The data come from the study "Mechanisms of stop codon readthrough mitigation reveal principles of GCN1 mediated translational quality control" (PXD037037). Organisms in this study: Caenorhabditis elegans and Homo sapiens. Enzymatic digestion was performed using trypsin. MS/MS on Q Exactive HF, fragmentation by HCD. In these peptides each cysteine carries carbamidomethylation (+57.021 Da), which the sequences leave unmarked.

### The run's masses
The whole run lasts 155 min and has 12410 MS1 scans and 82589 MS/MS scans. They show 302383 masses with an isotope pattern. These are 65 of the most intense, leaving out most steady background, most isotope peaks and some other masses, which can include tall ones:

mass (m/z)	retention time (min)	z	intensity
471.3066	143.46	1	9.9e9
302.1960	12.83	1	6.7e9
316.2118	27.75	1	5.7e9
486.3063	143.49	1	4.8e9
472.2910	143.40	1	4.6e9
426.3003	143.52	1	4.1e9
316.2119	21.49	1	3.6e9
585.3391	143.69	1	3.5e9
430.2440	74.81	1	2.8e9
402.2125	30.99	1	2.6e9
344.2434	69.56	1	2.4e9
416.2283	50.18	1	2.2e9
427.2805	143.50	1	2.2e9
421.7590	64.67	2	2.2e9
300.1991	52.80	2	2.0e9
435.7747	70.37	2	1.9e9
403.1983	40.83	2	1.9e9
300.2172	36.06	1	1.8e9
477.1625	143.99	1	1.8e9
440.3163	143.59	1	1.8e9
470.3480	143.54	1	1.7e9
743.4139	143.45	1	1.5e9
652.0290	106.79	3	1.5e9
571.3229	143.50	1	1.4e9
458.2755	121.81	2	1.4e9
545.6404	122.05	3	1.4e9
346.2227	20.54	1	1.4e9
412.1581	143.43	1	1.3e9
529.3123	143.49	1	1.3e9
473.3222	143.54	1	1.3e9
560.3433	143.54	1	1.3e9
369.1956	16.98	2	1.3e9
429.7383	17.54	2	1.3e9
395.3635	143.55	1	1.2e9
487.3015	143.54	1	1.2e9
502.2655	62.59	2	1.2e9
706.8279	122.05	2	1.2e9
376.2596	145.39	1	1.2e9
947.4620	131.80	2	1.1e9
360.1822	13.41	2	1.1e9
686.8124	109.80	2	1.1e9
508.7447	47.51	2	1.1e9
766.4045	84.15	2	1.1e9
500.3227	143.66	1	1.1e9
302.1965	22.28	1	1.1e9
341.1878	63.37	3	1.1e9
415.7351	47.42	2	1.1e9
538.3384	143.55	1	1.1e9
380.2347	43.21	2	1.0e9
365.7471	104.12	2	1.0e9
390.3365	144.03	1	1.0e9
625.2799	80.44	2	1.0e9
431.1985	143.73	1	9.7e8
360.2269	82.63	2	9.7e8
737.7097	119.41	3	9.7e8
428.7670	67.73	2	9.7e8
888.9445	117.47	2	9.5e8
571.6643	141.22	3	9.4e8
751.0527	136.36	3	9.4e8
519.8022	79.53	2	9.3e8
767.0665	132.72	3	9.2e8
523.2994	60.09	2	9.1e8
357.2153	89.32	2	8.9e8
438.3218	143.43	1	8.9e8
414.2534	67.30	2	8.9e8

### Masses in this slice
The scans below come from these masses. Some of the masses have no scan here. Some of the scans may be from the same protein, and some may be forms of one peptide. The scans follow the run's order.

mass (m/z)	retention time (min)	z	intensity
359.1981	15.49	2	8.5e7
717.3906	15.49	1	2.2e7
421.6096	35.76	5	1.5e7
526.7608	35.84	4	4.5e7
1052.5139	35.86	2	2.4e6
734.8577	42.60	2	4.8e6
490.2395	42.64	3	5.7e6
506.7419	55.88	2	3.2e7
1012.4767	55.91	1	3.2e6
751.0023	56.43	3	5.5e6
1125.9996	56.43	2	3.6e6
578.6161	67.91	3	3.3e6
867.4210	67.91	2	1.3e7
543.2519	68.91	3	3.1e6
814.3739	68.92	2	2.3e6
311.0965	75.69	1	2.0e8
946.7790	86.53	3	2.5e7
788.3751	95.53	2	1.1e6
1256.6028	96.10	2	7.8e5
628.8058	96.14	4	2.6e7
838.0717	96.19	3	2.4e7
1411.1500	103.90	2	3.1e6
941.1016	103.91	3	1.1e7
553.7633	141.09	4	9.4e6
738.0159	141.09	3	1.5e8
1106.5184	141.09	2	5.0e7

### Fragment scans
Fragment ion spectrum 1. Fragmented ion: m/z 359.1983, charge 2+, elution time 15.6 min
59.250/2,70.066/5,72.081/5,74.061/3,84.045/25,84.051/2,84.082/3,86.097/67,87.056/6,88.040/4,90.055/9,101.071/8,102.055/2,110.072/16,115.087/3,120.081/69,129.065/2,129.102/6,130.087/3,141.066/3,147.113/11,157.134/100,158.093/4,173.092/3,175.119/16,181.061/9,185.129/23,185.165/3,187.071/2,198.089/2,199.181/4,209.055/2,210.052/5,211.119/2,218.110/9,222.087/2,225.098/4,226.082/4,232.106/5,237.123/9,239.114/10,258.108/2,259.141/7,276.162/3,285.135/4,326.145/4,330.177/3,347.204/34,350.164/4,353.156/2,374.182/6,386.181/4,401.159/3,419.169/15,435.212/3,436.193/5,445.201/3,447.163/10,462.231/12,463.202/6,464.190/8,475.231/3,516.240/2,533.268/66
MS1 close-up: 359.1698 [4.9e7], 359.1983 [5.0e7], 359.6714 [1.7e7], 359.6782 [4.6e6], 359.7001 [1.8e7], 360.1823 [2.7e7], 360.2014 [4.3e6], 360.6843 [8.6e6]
Assignments:
ion	m/z
y_1	175.119
y_3	347.204
y_4	462.231
y_5	533.268
b_2	185.129
y_1-NH3	158.093
y_2-NH3	259.141
y_3-NH3	330.177
y_4-NH3	445.201
y_5-NH3	516.240
a_2	157.134
AT internal	173.092
AD internal	187.071
ADA internal	258.108
imm. T	74.061
imm. L/I	86.097
imm. D	88.040
Likeliest peptide: AIADATR
P(correct): 0.90
Could also be: none found
Source protein: Myosin-4 (unc-54, P02566) (or a close relative)

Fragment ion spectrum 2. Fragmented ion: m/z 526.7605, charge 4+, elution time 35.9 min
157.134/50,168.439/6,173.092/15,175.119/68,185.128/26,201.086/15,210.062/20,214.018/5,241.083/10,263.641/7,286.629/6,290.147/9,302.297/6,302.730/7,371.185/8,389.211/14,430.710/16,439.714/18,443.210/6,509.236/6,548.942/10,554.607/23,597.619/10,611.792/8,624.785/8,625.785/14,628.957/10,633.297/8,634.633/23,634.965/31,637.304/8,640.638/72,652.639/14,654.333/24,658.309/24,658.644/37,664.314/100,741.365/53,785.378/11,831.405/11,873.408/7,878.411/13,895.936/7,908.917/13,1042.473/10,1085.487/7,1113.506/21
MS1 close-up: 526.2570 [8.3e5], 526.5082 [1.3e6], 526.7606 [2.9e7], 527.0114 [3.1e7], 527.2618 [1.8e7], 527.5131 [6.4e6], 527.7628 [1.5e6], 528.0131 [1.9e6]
Assignments:
ion	m/z
y_1	175.119
y_2	290.147
y_3	389.211
y_4²⁺	263.641
y_5	654.333
y_6	741.365
y_6²⁺	371.185
y_7	878.411
y_7²⁺	439.714
y_13²⁺	831.405
y_13³⁺	554.607
y_14²⁺	895.936
y_14³⁺	597.619
y_15³⁺	640.638
y_16³⁺	664.314
b_2	185.128
b_4	443.210
y_5-NH3	637.304
y_7-H2O²⁺	430.710
a_2	157.134
AE-CO internal	173.092
AE internal	201.086
Likeliest peptide: LAEELRQEQEHSQHVDR
P(correct): 0.99
Could also be: none found
Source protein: Myosin-4 (unc-54, P02566)

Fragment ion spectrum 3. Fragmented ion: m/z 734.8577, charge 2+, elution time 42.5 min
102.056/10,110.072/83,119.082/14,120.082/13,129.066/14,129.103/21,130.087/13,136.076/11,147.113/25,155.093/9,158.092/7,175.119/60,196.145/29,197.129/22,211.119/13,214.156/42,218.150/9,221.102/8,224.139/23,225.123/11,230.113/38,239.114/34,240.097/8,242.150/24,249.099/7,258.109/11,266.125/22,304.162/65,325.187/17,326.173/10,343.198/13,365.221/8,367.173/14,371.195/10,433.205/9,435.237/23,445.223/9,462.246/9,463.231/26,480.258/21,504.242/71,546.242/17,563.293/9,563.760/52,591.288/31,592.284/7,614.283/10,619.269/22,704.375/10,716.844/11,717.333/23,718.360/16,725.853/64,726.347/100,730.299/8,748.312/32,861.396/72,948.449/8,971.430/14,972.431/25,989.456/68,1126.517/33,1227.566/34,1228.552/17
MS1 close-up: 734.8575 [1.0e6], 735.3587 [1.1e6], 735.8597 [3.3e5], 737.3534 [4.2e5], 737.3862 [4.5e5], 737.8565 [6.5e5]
Assignments:
ion	m/z
y_1	175.119
y_2	304.162
y_3	433.205
y_4	504.242
y_5	619.269
y_6	748.312
y_7	861.396
y_8	989.456
y_9	1126.517
y_9²⁺	563.760
y_10	1227.566
y_10²⁺	614.283
b_2	242.150
b_3	343.198
b_4	480.258
y_1-NH3	158.092
y_6-H2O	730.299
y_8-NH3	972.431
b_2-H2O	224.139
b_2-NH3	225.123
b_3-H2O	325.187
b_3-NH3	326.173
b_4-H2O	462.246
b_4-NH3	463.231
b_5-NH3	591.288
b_6-NH3	704.375
b_8-NH3	948.449
a_2	214.156
precursor-H2O²⁺	725.853
precursor-NH3²⁺	726.347
TH-CO internal	211.119
TH-H2O internal	221.102
TH internal	239.114
HQ internal	266.125
THQ internal	367.173
QLE internal	371.195
imm. E	102.056
imm. H	110.072
Likeliest peptide: QLTHQLEDAEER
P(correct): 0.99
Could also be: none found
Source protein: Myosin-4 (unc-54, P02566)

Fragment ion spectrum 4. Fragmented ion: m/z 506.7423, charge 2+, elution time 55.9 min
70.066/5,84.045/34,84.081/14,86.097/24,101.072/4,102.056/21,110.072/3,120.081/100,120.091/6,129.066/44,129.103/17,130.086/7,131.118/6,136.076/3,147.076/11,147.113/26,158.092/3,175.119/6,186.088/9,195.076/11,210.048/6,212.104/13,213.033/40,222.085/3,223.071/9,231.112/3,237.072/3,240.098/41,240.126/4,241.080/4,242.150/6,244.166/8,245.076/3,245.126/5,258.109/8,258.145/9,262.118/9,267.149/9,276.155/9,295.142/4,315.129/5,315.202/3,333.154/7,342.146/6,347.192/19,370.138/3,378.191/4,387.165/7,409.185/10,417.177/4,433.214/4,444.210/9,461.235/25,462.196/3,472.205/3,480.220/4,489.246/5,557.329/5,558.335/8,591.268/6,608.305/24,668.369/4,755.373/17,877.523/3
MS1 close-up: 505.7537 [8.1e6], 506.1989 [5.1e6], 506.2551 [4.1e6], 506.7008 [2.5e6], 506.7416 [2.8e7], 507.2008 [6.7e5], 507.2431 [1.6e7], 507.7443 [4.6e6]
Assignments:
ion	m/z
y_1	147.113
y_2	276.155
y_3	347.192
y_4	461.235
y_5	608.305
y_6	755.373
y_6²⁺	378.191
b_2	258.109
y_1-H2O	129.103
y_1-NH3	130.086
y_2-H2O	258.145
y_4-NH3	444.210
y_7-H2O²⁺	433.214
b_2-H2O	240.098
b_2-NH3	241.080
b_3-H2O	387.165
a_1	102.056
NA-CO internal	158.092
NA internal	186.088
FN internal	262.118
FF-CO internal	267.149
FF internal	295.142
NAE internal	315.129
FNA internal	333.154
FFN internal	409.185
FNAE internal	462.196
imm. E-H2O	84.045
imm. K-NH3	84.081
imm. Q	101.072
imm. F	120.081
Likeliest peptide: EQFFNAEK
P(correct): 0.95
Could also be: none found
Source protein: Myosin-4 (unc-54, P02566)

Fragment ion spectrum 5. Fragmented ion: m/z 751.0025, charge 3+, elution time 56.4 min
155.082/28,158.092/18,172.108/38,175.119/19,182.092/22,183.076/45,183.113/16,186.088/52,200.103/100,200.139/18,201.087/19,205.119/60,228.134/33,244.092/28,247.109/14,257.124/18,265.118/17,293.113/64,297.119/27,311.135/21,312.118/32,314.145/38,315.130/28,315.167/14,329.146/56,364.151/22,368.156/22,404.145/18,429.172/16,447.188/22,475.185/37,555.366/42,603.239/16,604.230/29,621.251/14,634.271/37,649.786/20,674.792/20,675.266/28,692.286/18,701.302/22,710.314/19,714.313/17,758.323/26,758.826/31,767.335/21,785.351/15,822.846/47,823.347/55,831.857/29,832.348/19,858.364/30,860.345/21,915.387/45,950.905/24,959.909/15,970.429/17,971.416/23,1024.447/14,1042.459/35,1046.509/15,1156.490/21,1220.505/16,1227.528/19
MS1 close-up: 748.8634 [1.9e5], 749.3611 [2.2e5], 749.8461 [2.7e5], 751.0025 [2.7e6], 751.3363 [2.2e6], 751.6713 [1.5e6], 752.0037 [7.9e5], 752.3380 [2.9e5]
Assignments:
ion	m/z
y_2	205.119
b_2	200.103
b_3	329.146
b_5	621.251
b_6	692.286
b_11	1220.505
b_12²⁺	674.792
b_13²⁺	710.314
b_14²⁺	767.335
b_15²⁺	831.857
b_18²⁺	959.909
y_3-H2O	315.167
y_7-NH3	701.302
b_2-H2O	182.092
b_2-NH3	183.076
b_3-H2O	311.135
b_3-NH3	312.118
b_4-NH3	475.185
b_5-H2O	603.239
b_5-NH3	604.230
b_6-NH3	675.266
b_8-H2O	860.345
b_14-H2O²⁺	758.323
b_14-NH3²⁺	758.826
b_15-H2O²⁺	822.846
b_15-NH3²⁺	823.347
b_16-H2O²⁺	858.364
b_17-H2O²⁺	915.387
b_18-H2O²⁺	950.905
a_2	172.108
AN-CO internal	158.092
AN internal	186.088
QV-CO internal	200.139
AE internal	201.087
QV internal	228.134
DQ internal	244.092
ANA internal	257.124
EY-CO internal	265.118
EY internal	293.113
QAN internal	314.145
DQA internal	315.130
AEY internal	364.151
DQAN internal	429.172
Likeliest peptide: QAEYEAADARDQANEANAQVS
P(correct): 0.99
Could also be: none found
Source protein: Myosin-4 (unc-54, P02566)

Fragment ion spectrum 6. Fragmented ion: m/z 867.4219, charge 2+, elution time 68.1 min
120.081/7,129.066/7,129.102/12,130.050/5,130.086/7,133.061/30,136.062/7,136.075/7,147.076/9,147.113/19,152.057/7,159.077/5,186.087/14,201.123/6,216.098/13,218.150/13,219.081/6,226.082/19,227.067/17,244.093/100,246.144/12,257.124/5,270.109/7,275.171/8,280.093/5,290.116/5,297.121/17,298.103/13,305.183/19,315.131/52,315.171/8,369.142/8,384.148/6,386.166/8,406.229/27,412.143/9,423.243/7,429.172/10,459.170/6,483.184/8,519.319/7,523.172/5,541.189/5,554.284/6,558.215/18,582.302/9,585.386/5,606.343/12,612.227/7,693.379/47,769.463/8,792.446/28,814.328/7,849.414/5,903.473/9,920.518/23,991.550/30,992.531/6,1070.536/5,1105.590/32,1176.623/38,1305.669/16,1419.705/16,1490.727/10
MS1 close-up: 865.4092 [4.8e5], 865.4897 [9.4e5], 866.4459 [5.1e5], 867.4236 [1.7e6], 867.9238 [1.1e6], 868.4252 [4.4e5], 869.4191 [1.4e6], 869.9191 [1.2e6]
Assignments:
ion	m/z
y_1	147.113
y_2	218.150
y_3	305.183
y_4	406.229
y_5	519.319
y_6	606.343
y_7	693.379
y_8	792.446
y_9	920.518
y_10	991.550
y_11	1105.590
y_12	1176.623
y_13	1305.669
y_14	1419.705
y_15	1490.727
b_2	244.093
b_3	315.131
b_4	429.172
b_5	558.215
b_8	814.328
y_1-H2O	129.102
y_1-NH3	130.086
y_2-NH3	201.123
y_9-NH3	903.473
b_2-H2O	226.082
b_2-NH3	227.067
b_3-H2O	297.121
b_3-NH3	298.103
b_4-NH3	412.143
b_5-NH3	541.189
b_6-NH3	612.227
a_2	216.098
SA internal	159.077
AN internal	186.087
ANA internal	257.124
ANEA internal	386.166
Likeliest peptide: DQANEANAQVSSLTSAK
P(correct): 0.99
Could also be: none found
Source protein: Myosin-4 (unc-54, P02566)

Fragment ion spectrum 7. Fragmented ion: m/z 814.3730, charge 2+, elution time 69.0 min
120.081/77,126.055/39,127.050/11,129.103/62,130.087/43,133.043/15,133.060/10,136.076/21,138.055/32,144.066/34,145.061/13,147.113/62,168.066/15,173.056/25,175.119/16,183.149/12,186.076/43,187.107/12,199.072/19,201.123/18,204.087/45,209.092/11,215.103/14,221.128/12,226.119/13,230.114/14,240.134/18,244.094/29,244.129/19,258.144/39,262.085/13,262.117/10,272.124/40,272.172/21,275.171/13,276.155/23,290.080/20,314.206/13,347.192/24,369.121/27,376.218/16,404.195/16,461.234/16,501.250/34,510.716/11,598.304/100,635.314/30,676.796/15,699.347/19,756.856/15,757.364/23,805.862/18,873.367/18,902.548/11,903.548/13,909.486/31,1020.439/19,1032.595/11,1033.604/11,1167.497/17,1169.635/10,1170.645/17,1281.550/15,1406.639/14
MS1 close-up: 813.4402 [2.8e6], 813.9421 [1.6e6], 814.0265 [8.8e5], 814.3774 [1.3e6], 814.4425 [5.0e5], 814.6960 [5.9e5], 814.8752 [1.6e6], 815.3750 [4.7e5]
Against scan 4, this peptide measures about 615.26 Da heavier. The peaks in common include scan 4's y_1, y_2, y_3 and y_4. Shifted by that mass: scan 4's b_2 to 873.367 (b_8 here).
Assignments:
ion	m/z
y_1	147.113
y_2	276.155
y_3	347.192
y_4	461.234
y_10²⁺	635.314
y_13²⁺	756.856
b_2	173.056
b_3	244.094
b_8	873.367
b_9	1020.439
b_9²⁺	510.716
b_10	1167.497
b_11	1281.550
b_12²⁺	676.796
y_1-H2O	129.103
y_1-NH3	130.087
y_2-H2O	258.144
a_2	145.061
precursor-NH3²⁺	805.862
imm. F	120.081
y_13²⁺+i	757.364
Likeliest peptide: N[Deamidated]GADTREQFFNAEK
P(correct): 0.99
Could also be: none found
Source protein: Myosin-4 (unc-54, P02566)

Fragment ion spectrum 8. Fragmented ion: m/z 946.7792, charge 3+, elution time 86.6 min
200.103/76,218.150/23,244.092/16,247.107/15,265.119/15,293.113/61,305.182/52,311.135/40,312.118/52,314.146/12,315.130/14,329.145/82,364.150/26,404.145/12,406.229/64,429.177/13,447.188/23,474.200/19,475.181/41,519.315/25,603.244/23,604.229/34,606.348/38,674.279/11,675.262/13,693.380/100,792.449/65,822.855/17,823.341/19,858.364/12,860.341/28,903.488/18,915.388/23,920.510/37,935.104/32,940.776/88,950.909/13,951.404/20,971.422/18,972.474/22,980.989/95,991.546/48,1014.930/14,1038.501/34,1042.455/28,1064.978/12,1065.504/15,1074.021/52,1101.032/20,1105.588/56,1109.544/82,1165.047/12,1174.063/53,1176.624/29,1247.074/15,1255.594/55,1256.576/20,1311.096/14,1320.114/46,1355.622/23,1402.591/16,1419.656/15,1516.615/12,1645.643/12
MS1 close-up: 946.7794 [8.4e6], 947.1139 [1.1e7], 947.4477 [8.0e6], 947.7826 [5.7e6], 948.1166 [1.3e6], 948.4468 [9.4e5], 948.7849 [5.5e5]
Against scan 5, the neutral mass is about 587.33 Da heavier. Recurring here: that scan's b_2 and b_3. Shifted by that mass: that scan's y_2 to 792.449 (y_8 here).
Assignments:
ion	m/z
y_2	218.150
y_3	305.182
y_4	406.229
y_5	519.315
y_6	606.348
y_7	693.380
y_8	792.449
y_9	920.510
y_10	991.546
y_11	1105.588
y_12	1176.624
y_19²⁺	980.989
y_20²⁺	1038.501
y_21²⁺	1074.021
y_22²⁺	1109.544
y_23²⁺	1174.063
y_24²⁺	1255.594
y_25²⁺	1320.114
y_26²⁺	1355.622
b_2	200.103
b_3	329.145
b_25²⁺	1311.096
y_9-NH3	903.488
y_19-NH3²⁺	972.474
y_21-NH3²⁺	1065.504
y_22-NH3²⁺	1101.032
y_23-H2O²⁺	1165.047
y_24-NH3²⁺	1247.074
b_3-H2O	311.135
b_3-NH3	312.118
b_4-H2O	474.200
b_4-NH3	475.181
b_5-H2O	603.244
b_5-NH3	604.229
b_6-H2O	674.279
b_6-NH3	675.262
b_8-H2O	860.341
b_13-NH3	1402.591
b_15-H2O²⁺	822.855
b_15-NH3²⁺	823.341
b_16-H2O²⁺	858.364
b_17-H2O²⁺	915.388
b_18-H2O²⁺	950.909
b_18-NH3²⁺	951.404
b_19-H2O²⁺	1014.930
precursor-H2O³⁺	940.776
precursor²⁺	1419.656
DQ internal	244.092
EY-CO internal	265.119
EY internal	293.113
QAN internal	314.146
DQA internal	315.130
AEY internal	364.150
DQAN internal	429.177
Likeliest peptide: QAEYEAADARDQANEANAQVSSLTSAK
P(correct): 0.99
Could also be: none found
Source protein: Myosin-4 (unc-54, P02566)

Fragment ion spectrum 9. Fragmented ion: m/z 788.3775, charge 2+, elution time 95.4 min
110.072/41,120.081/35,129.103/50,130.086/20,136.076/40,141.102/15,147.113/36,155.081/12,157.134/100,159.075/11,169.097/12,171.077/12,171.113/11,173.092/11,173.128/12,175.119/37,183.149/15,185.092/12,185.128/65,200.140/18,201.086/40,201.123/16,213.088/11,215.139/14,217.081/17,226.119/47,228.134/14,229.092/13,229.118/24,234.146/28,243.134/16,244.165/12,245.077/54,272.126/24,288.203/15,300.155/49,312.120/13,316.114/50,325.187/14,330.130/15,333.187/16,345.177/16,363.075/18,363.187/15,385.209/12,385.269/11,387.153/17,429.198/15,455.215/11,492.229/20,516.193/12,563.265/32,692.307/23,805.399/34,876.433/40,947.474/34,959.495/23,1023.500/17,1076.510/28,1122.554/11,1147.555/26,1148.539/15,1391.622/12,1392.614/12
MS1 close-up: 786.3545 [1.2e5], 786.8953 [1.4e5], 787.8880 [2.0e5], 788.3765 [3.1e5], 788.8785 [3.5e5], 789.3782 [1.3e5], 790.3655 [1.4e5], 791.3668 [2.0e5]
Assignments:
ion	m/z
y_1	147.113
y_2	234.146
y_3	363.187
y_4	492.229
y_5	563.265
y_6	692.307
y_7	805.399
y_8	876.433
y_9	947.474
y_10	1076.510
y_11	1147.555
y_13	1391.622
b_2	185.128
b_3	300.155
b_4	429.198
y_1-H2O	129.103
y_1-NH3	130.086
y_3-H2O	345.177
a_2	157.134
AEA internal	272.126
EAE-H2O internal	312.120
DEA internal	316.114
EAE internal	330.130
EAAL internal	385.209
y_13+i	1392.614
Likeliest peptide: ALDEAEAALEAEESK
P(correct): 0.99
Could also be: none found
Source protein: Myosin-4 (unc-54, P02566) (or a close relative)

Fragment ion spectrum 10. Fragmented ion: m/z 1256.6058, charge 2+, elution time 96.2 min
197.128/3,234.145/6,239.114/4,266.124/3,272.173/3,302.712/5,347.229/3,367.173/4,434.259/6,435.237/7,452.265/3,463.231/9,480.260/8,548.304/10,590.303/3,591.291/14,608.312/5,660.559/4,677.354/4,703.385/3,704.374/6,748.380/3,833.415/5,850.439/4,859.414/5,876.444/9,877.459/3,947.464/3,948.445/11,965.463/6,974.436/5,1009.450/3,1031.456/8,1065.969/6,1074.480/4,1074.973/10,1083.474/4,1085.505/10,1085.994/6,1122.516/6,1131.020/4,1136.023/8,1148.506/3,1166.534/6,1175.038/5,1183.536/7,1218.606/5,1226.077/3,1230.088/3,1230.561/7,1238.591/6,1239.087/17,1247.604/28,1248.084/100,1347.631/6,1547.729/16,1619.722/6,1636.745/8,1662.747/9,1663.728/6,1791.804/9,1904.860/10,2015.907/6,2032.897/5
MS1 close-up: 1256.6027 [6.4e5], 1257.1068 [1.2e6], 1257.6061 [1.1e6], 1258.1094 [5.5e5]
Relative to scan 3, this peptide measures about 1043.50 Da heavier. Shared peaks include scan 3's b_4. Shifted by that mass: that scan's y_1 to 1218.606 (y_11 here), y_2 to 1347.631 (y_12 here), y_4 to 1547.729 (y_14 here), y_5 to 1662.747 (y_15 here), y_6 to 1791.804 (y_16 here).
Assignments:
ion	m/z
y_2	234.145
y_3	347.229
y_4	434.259
y_5	548.304
y_6	677.354
y_7	748.380
y_8	876.444
y_11	1218.606
y_12	1347.631
y_14	1547.729
y_15	1662.747
y_16	1791.804
y_17	1904.860
y_19²⁺	1085.505
y_20²⁺	1136.023
b_4	480.260
b_5	608.312
b_7	850.439
b_8	965.463
b_14	1636.745
b_19²⁺	1083.474
b_21²⁺	1183.536
y_8-NH3	859.414
y_9-NH3	974.436
y_18-NH3	2015.907
b_4-NH3	463.231
b_5-H2O	590.303
b_5-NH3	591.291
b_6-H2O	703.385
b_6-NH3	704.374
b_7-NH3	833.415
b_8-H2O	947.464
b_8-NH3	948.445
b_10-NH3	1148.506
b_14-NH3	1619.722
b_18-NH3²⁺	1031.456
b_19-H2O²⁺	1074.480
b_19-NH3²⁺	1074.973
b_20-H2O²⁺	1131.020
b_21-NH3²⁺	1175.038
precursor-H2O²⁺	1247.604
precursor-NH3²⁺	1248.084
TH internal	239.114
HQ internal	266.124
THQ internal	367.173
Likeliest peptide: QLTHQLEDAEERADQAENSLSK
P(correct): 0.99
Could also be: none found
Source protein: Myosin-4 (unc-54, P02566)

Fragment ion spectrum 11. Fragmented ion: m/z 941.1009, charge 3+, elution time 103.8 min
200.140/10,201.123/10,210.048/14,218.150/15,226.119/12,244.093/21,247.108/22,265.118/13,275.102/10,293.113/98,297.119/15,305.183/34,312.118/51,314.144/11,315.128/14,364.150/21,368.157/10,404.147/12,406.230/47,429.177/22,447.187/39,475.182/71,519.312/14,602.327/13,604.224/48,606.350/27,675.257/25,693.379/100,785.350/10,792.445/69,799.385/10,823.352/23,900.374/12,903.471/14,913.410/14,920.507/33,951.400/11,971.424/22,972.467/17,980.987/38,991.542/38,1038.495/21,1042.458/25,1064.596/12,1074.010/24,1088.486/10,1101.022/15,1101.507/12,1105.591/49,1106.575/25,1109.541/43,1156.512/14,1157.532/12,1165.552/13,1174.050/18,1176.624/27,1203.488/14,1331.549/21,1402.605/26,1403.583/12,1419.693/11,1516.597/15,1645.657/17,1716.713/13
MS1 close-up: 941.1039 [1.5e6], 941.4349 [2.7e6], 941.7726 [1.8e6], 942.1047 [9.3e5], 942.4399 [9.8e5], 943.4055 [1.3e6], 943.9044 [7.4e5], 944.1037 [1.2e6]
Relative to scan 8, this peptide measures about 17.03 Da lighter. The peaks in common include scan 8's y_10, y_11, y_12, y_19²⁺, y_20²⁺, y_21²⁺, y_22²⁺ and y_23²⁺. Shifted by that mass: scan 8's b_3 to 312.118.
Assignments:
ion	m/z
y_2	218.150
y_3	305.183
y_4	406.230
y_5	519.312
y_6	606.350
y_7	693.379
y_8	792.445
y_9	920.507
y_10	991.542
y_11	1105.591
y_12	1176.624
y_14	1419.693
y_19²⁺	980.987
y_20²⁺	1038.495
y_21²⁺	1074.010
y_22²⁺	1109.541
y_23²⁺	1174.050
b_3	312.118
b_4	475.182
b_5	604.224
b_6	675.257
b_11	1203.488
b_12	1331.549
b_13	1402.605
b_15	1645.657
b_15²⁺	823.352
b_16	1716.713
b_18²⁺	951.400
y_2-H2O	200.140
y_2-NH3	201.123
y_9-NH3	903.471
y_19-NH3²⁺	972.467
y_22-NH3²⁺	1101.022
y_23-NH3²⁺	1165.552
a_4	447.187
DQ internal	244.093
EY-CO internal	265.118
EY-H2O internal	275.102
EY internal	293.113
QAN internal	314.144
DQA internal	315.128
AEY internal	364.150
Likeliest peptide: [Gln->pyro-Glu]-QAEYEAADARDQANEANAQVSSLTSAK
P(correct): 0.99
Could also be: none found
Source protein: Myosin-4 (unc-54, P02566)

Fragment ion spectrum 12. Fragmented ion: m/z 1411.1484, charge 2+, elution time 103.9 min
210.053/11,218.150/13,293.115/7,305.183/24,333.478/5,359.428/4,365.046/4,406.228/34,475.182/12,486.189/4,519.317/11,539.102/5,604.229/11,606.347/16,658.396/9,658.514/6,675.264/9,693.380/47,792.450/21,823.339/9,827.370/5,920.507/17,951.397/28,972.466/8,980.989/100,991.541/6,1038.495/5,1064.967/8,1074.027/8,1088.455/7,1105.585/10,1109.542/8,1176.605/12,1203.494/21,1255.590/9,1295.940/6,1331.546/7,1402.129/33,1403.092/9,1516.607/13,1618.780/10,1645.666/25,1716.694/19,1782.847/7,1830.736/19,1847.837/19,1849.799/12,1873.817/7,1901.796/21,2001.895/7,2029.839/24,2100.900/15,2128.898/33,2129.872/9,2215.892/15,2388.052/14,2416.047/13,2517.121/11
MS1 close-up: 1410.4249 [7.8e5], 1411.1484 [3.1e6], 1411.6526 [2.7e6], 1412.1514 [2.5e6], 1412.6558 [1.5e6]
The same neutral mass as scan 11, in a different charge state and at about the same time. The peaks in common include scan 11's y_9, y_10, y_11, y_12, y_19²⁺, y_20²⁺, y_21²⁺ and y_22²⁺.
Assignments:
ion	m/z
y_2	218.150
y_3	305.183
y_4	406.228
y_5	519.317
y_6	606.347
y_7	693.380
y_8	792.450
y_9	920.507
y_10	991.541
y_11	1105.585
y_12	1176.605
y_16	1618.780
y_19²⁺	980.989
y_20²⁺	1038.495
y_21²⁺	1074.027
y_22²⁺	1109.542
y_24²⁺	1255.590
b_4	475.182
b_5	604.229
b_6	675.264
b_10	1088.455
b_11	1203.494
b_12	1331.546
b_14	1516.607
b_15	1645.666
b_15²⁺	823.339
b_16	1716.694
b_17	1830.736
b_18	1901.796
b_18²⁺	951.397
b_19	2029.839
b_20	2128.898
b_20²⁺	1064.967
b_23	2416.047
b_24	2517.121
y_19-NH3²⁺	972.466
precursor-H2O²⁺	1402.129
EY internal	293.115
Likeliest peptide: [Gln->pyro-Glu]-QAEYEAADARDQANEANAQVSSLTSAK
P(correct): 0.99
Could also be: none found
Source protein: Myosin-4 (unc-54, P02566)

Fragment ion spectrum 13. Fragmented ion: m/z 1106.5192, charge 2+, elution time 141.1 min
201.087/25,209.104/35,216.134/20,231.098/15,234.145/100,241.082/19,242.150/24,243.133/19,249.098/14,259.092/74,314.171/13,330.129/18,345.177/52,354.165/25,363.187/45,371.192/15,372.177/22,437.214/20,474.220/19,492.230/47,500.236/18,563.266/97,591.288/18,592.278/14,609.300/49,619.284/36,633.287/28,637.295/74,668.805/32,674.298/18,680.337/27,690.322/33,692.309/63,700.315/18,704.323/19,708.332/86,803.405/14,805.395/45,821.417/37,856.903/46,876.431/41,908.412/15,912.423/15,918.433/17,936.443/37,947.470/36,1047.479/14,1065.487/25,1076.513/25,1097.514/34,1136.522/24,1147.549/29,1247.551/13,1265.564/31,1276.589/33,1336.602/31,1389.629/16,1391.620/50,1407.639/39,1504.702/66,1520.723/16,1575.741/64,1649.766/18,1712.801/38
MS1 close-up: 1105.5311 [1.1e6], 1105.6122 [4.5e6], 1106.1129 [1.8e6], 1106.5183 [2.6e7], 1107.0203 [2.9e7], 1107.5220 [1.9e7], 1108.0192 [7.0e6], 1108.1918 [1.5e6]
Against scan 9, the neutral mass is about 636.28 Da heavier. Recurring here: scan 9's y_5, y_6, y_7, y_8, y_9, y_10, y_11 and y_13. Moved by the same mass: that scan's b_2 to 821.417 (b_7 here), b_3 to 936.443 (b_8 here), b_4 to 1065.487 (b_9 here).
Assignments:
ion	m/z
y_2	234.145
y_3	363.187
y_4	492.230
y_5	563.266
y_6	692.309
y_7	805.395
y_8	876.431
y_9	947.470
y_10	1076.513
y_11	1147.549
y_12	1276.589
y_13	1391.620
y_14	1504.702
y_15	1575.741
y_16	1712.801
y_16²⁺	856.903
b_2	259.092
b_3	372.177
b_4	500.236
b_5	637.295
b_6	708.332
b_7	821.417
b_8	936.443
b_9	1065.487
b_10	1136.522
b_11	1265.564
b_11²⁺	633.287
b_12	1336.602
b_12²⁺	668.805
b_13	1407.639
b_13²⁺	704.323
b_14	1520.723
b_15	1649.766
y_2-H2O	216.134
y_3-H2O	345.177
y_4-H2O	474.220
y_6-H2O	674.298
y_17-NH3²⁺	912.423
b_2-H2O	241.082
b_3-H2O	354.165
b_5-H2O	619.284
b_6-H2O	690.322
b_7-H2O	803.405
b_8-H2O	918.433
b_9-H2O	1047.479
b_11-H2O	1247.551
b_13-H2O	1389.629
a_2	231.098
a_5	609.300
a_6	680.337
precursor-H2O²⁺	1097.514
EA internal	201.087
HA internal	209.104
LQ internal	242.150
EL internal	243.133
ALE internal	314.171
EAE internal	330.129
ELQ internal	371.192
HALD internal	437.214
Likeliest peptide: EELQHALDEAEAALEAEESK
P(correct): 0.99
Could also be: none found
Source protein: Myosin-4 (unc-54, P02566)

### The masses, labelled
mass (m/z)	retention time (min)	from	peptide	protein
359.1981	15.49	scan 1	AIADATR	unc-54 (or a close relative)
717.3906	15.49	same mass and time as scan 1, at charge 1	AIADATR	unc-54 (or a close relative)
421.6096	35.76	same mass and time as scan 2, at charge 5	LAEELRQEQEHSQHVDR	unc-54
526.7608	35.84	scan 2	LAEELRQEQEHSQHVDR	unc-54
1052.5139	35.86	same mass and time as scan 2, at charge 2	LAEELRQEQEHSQHVDR	unc-54
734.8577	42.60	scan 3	QLTHQLEDAEER	unc-54
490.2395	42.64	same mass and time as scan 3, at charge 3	QLTHQLEDAEER	unc-54
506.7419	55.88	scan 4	EQFFNAEK	unc-54
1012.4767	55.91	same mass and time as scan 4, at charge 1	EQFFNAEK	unc-54
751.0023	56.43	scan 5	QAEYEAADARDQANEANAQVS	unc-54
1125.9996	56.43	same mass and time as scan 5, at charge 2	QAEYEAADARDQANEANAQVS	unc-54
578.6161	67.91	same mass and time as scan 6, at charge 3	DQANEANAQVSSLTSAK	unc-54
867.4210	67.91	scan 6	DQANEANAQVSSLTSAK	unc-54
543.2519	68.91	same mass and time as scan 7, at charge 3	N[Deamidated]GADTREQFFNAEK	unc-54
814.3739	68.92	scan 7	N[Deamidated]GADTREQFFNAEK	unc-54
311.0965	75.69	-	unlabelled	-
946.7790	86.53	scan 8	QAEYEAADARDQANEANAQVSSLTSAK	unc-54
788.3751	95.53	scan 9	ALDEAEAALEAEESK	unc-54 (or a close relative)
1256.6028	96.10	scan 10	QLTHQLEDAEERADQAENSLSK	unc-54
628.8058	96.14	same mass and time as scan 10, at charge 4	QLTHQLEDAEERADQAENSLSK	unc-54
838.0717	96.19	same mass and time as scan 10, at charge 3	QLTHQLEDAEERADQAENSLSK	unc-54
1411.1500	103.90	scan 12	[Gln->pyro-Glu]-QAEYEAADARDQANEANAQVSSLTSAK	unc-54
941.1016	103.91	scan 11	[Gln->pyro-Glu]-QAEYEAADARDQANEANAQVSSLTSAK	unc-54
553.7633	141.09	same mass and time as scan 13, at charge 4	EELQHALDEAEAALEAEESK	unc-54
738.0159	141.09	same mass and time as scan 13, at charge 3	EELQHALDEAEAALEAEESK	unc-54
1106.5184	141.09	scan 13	EELQHALDEAEAALEAEESK	unc-54

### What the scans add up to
- Scans 1, 2, 3, 4, 5, 6, 7, 8, 9, 10, 11, 12 and 13: 11 peptides of Myosin-4 (unc-54, P02566). These scans cover residues 1547-1566, 1672-1685, 1710-1736, 1767-1790 and 1907-1928 of its 1963 residues. 2 of the peptides could also come from a close relative.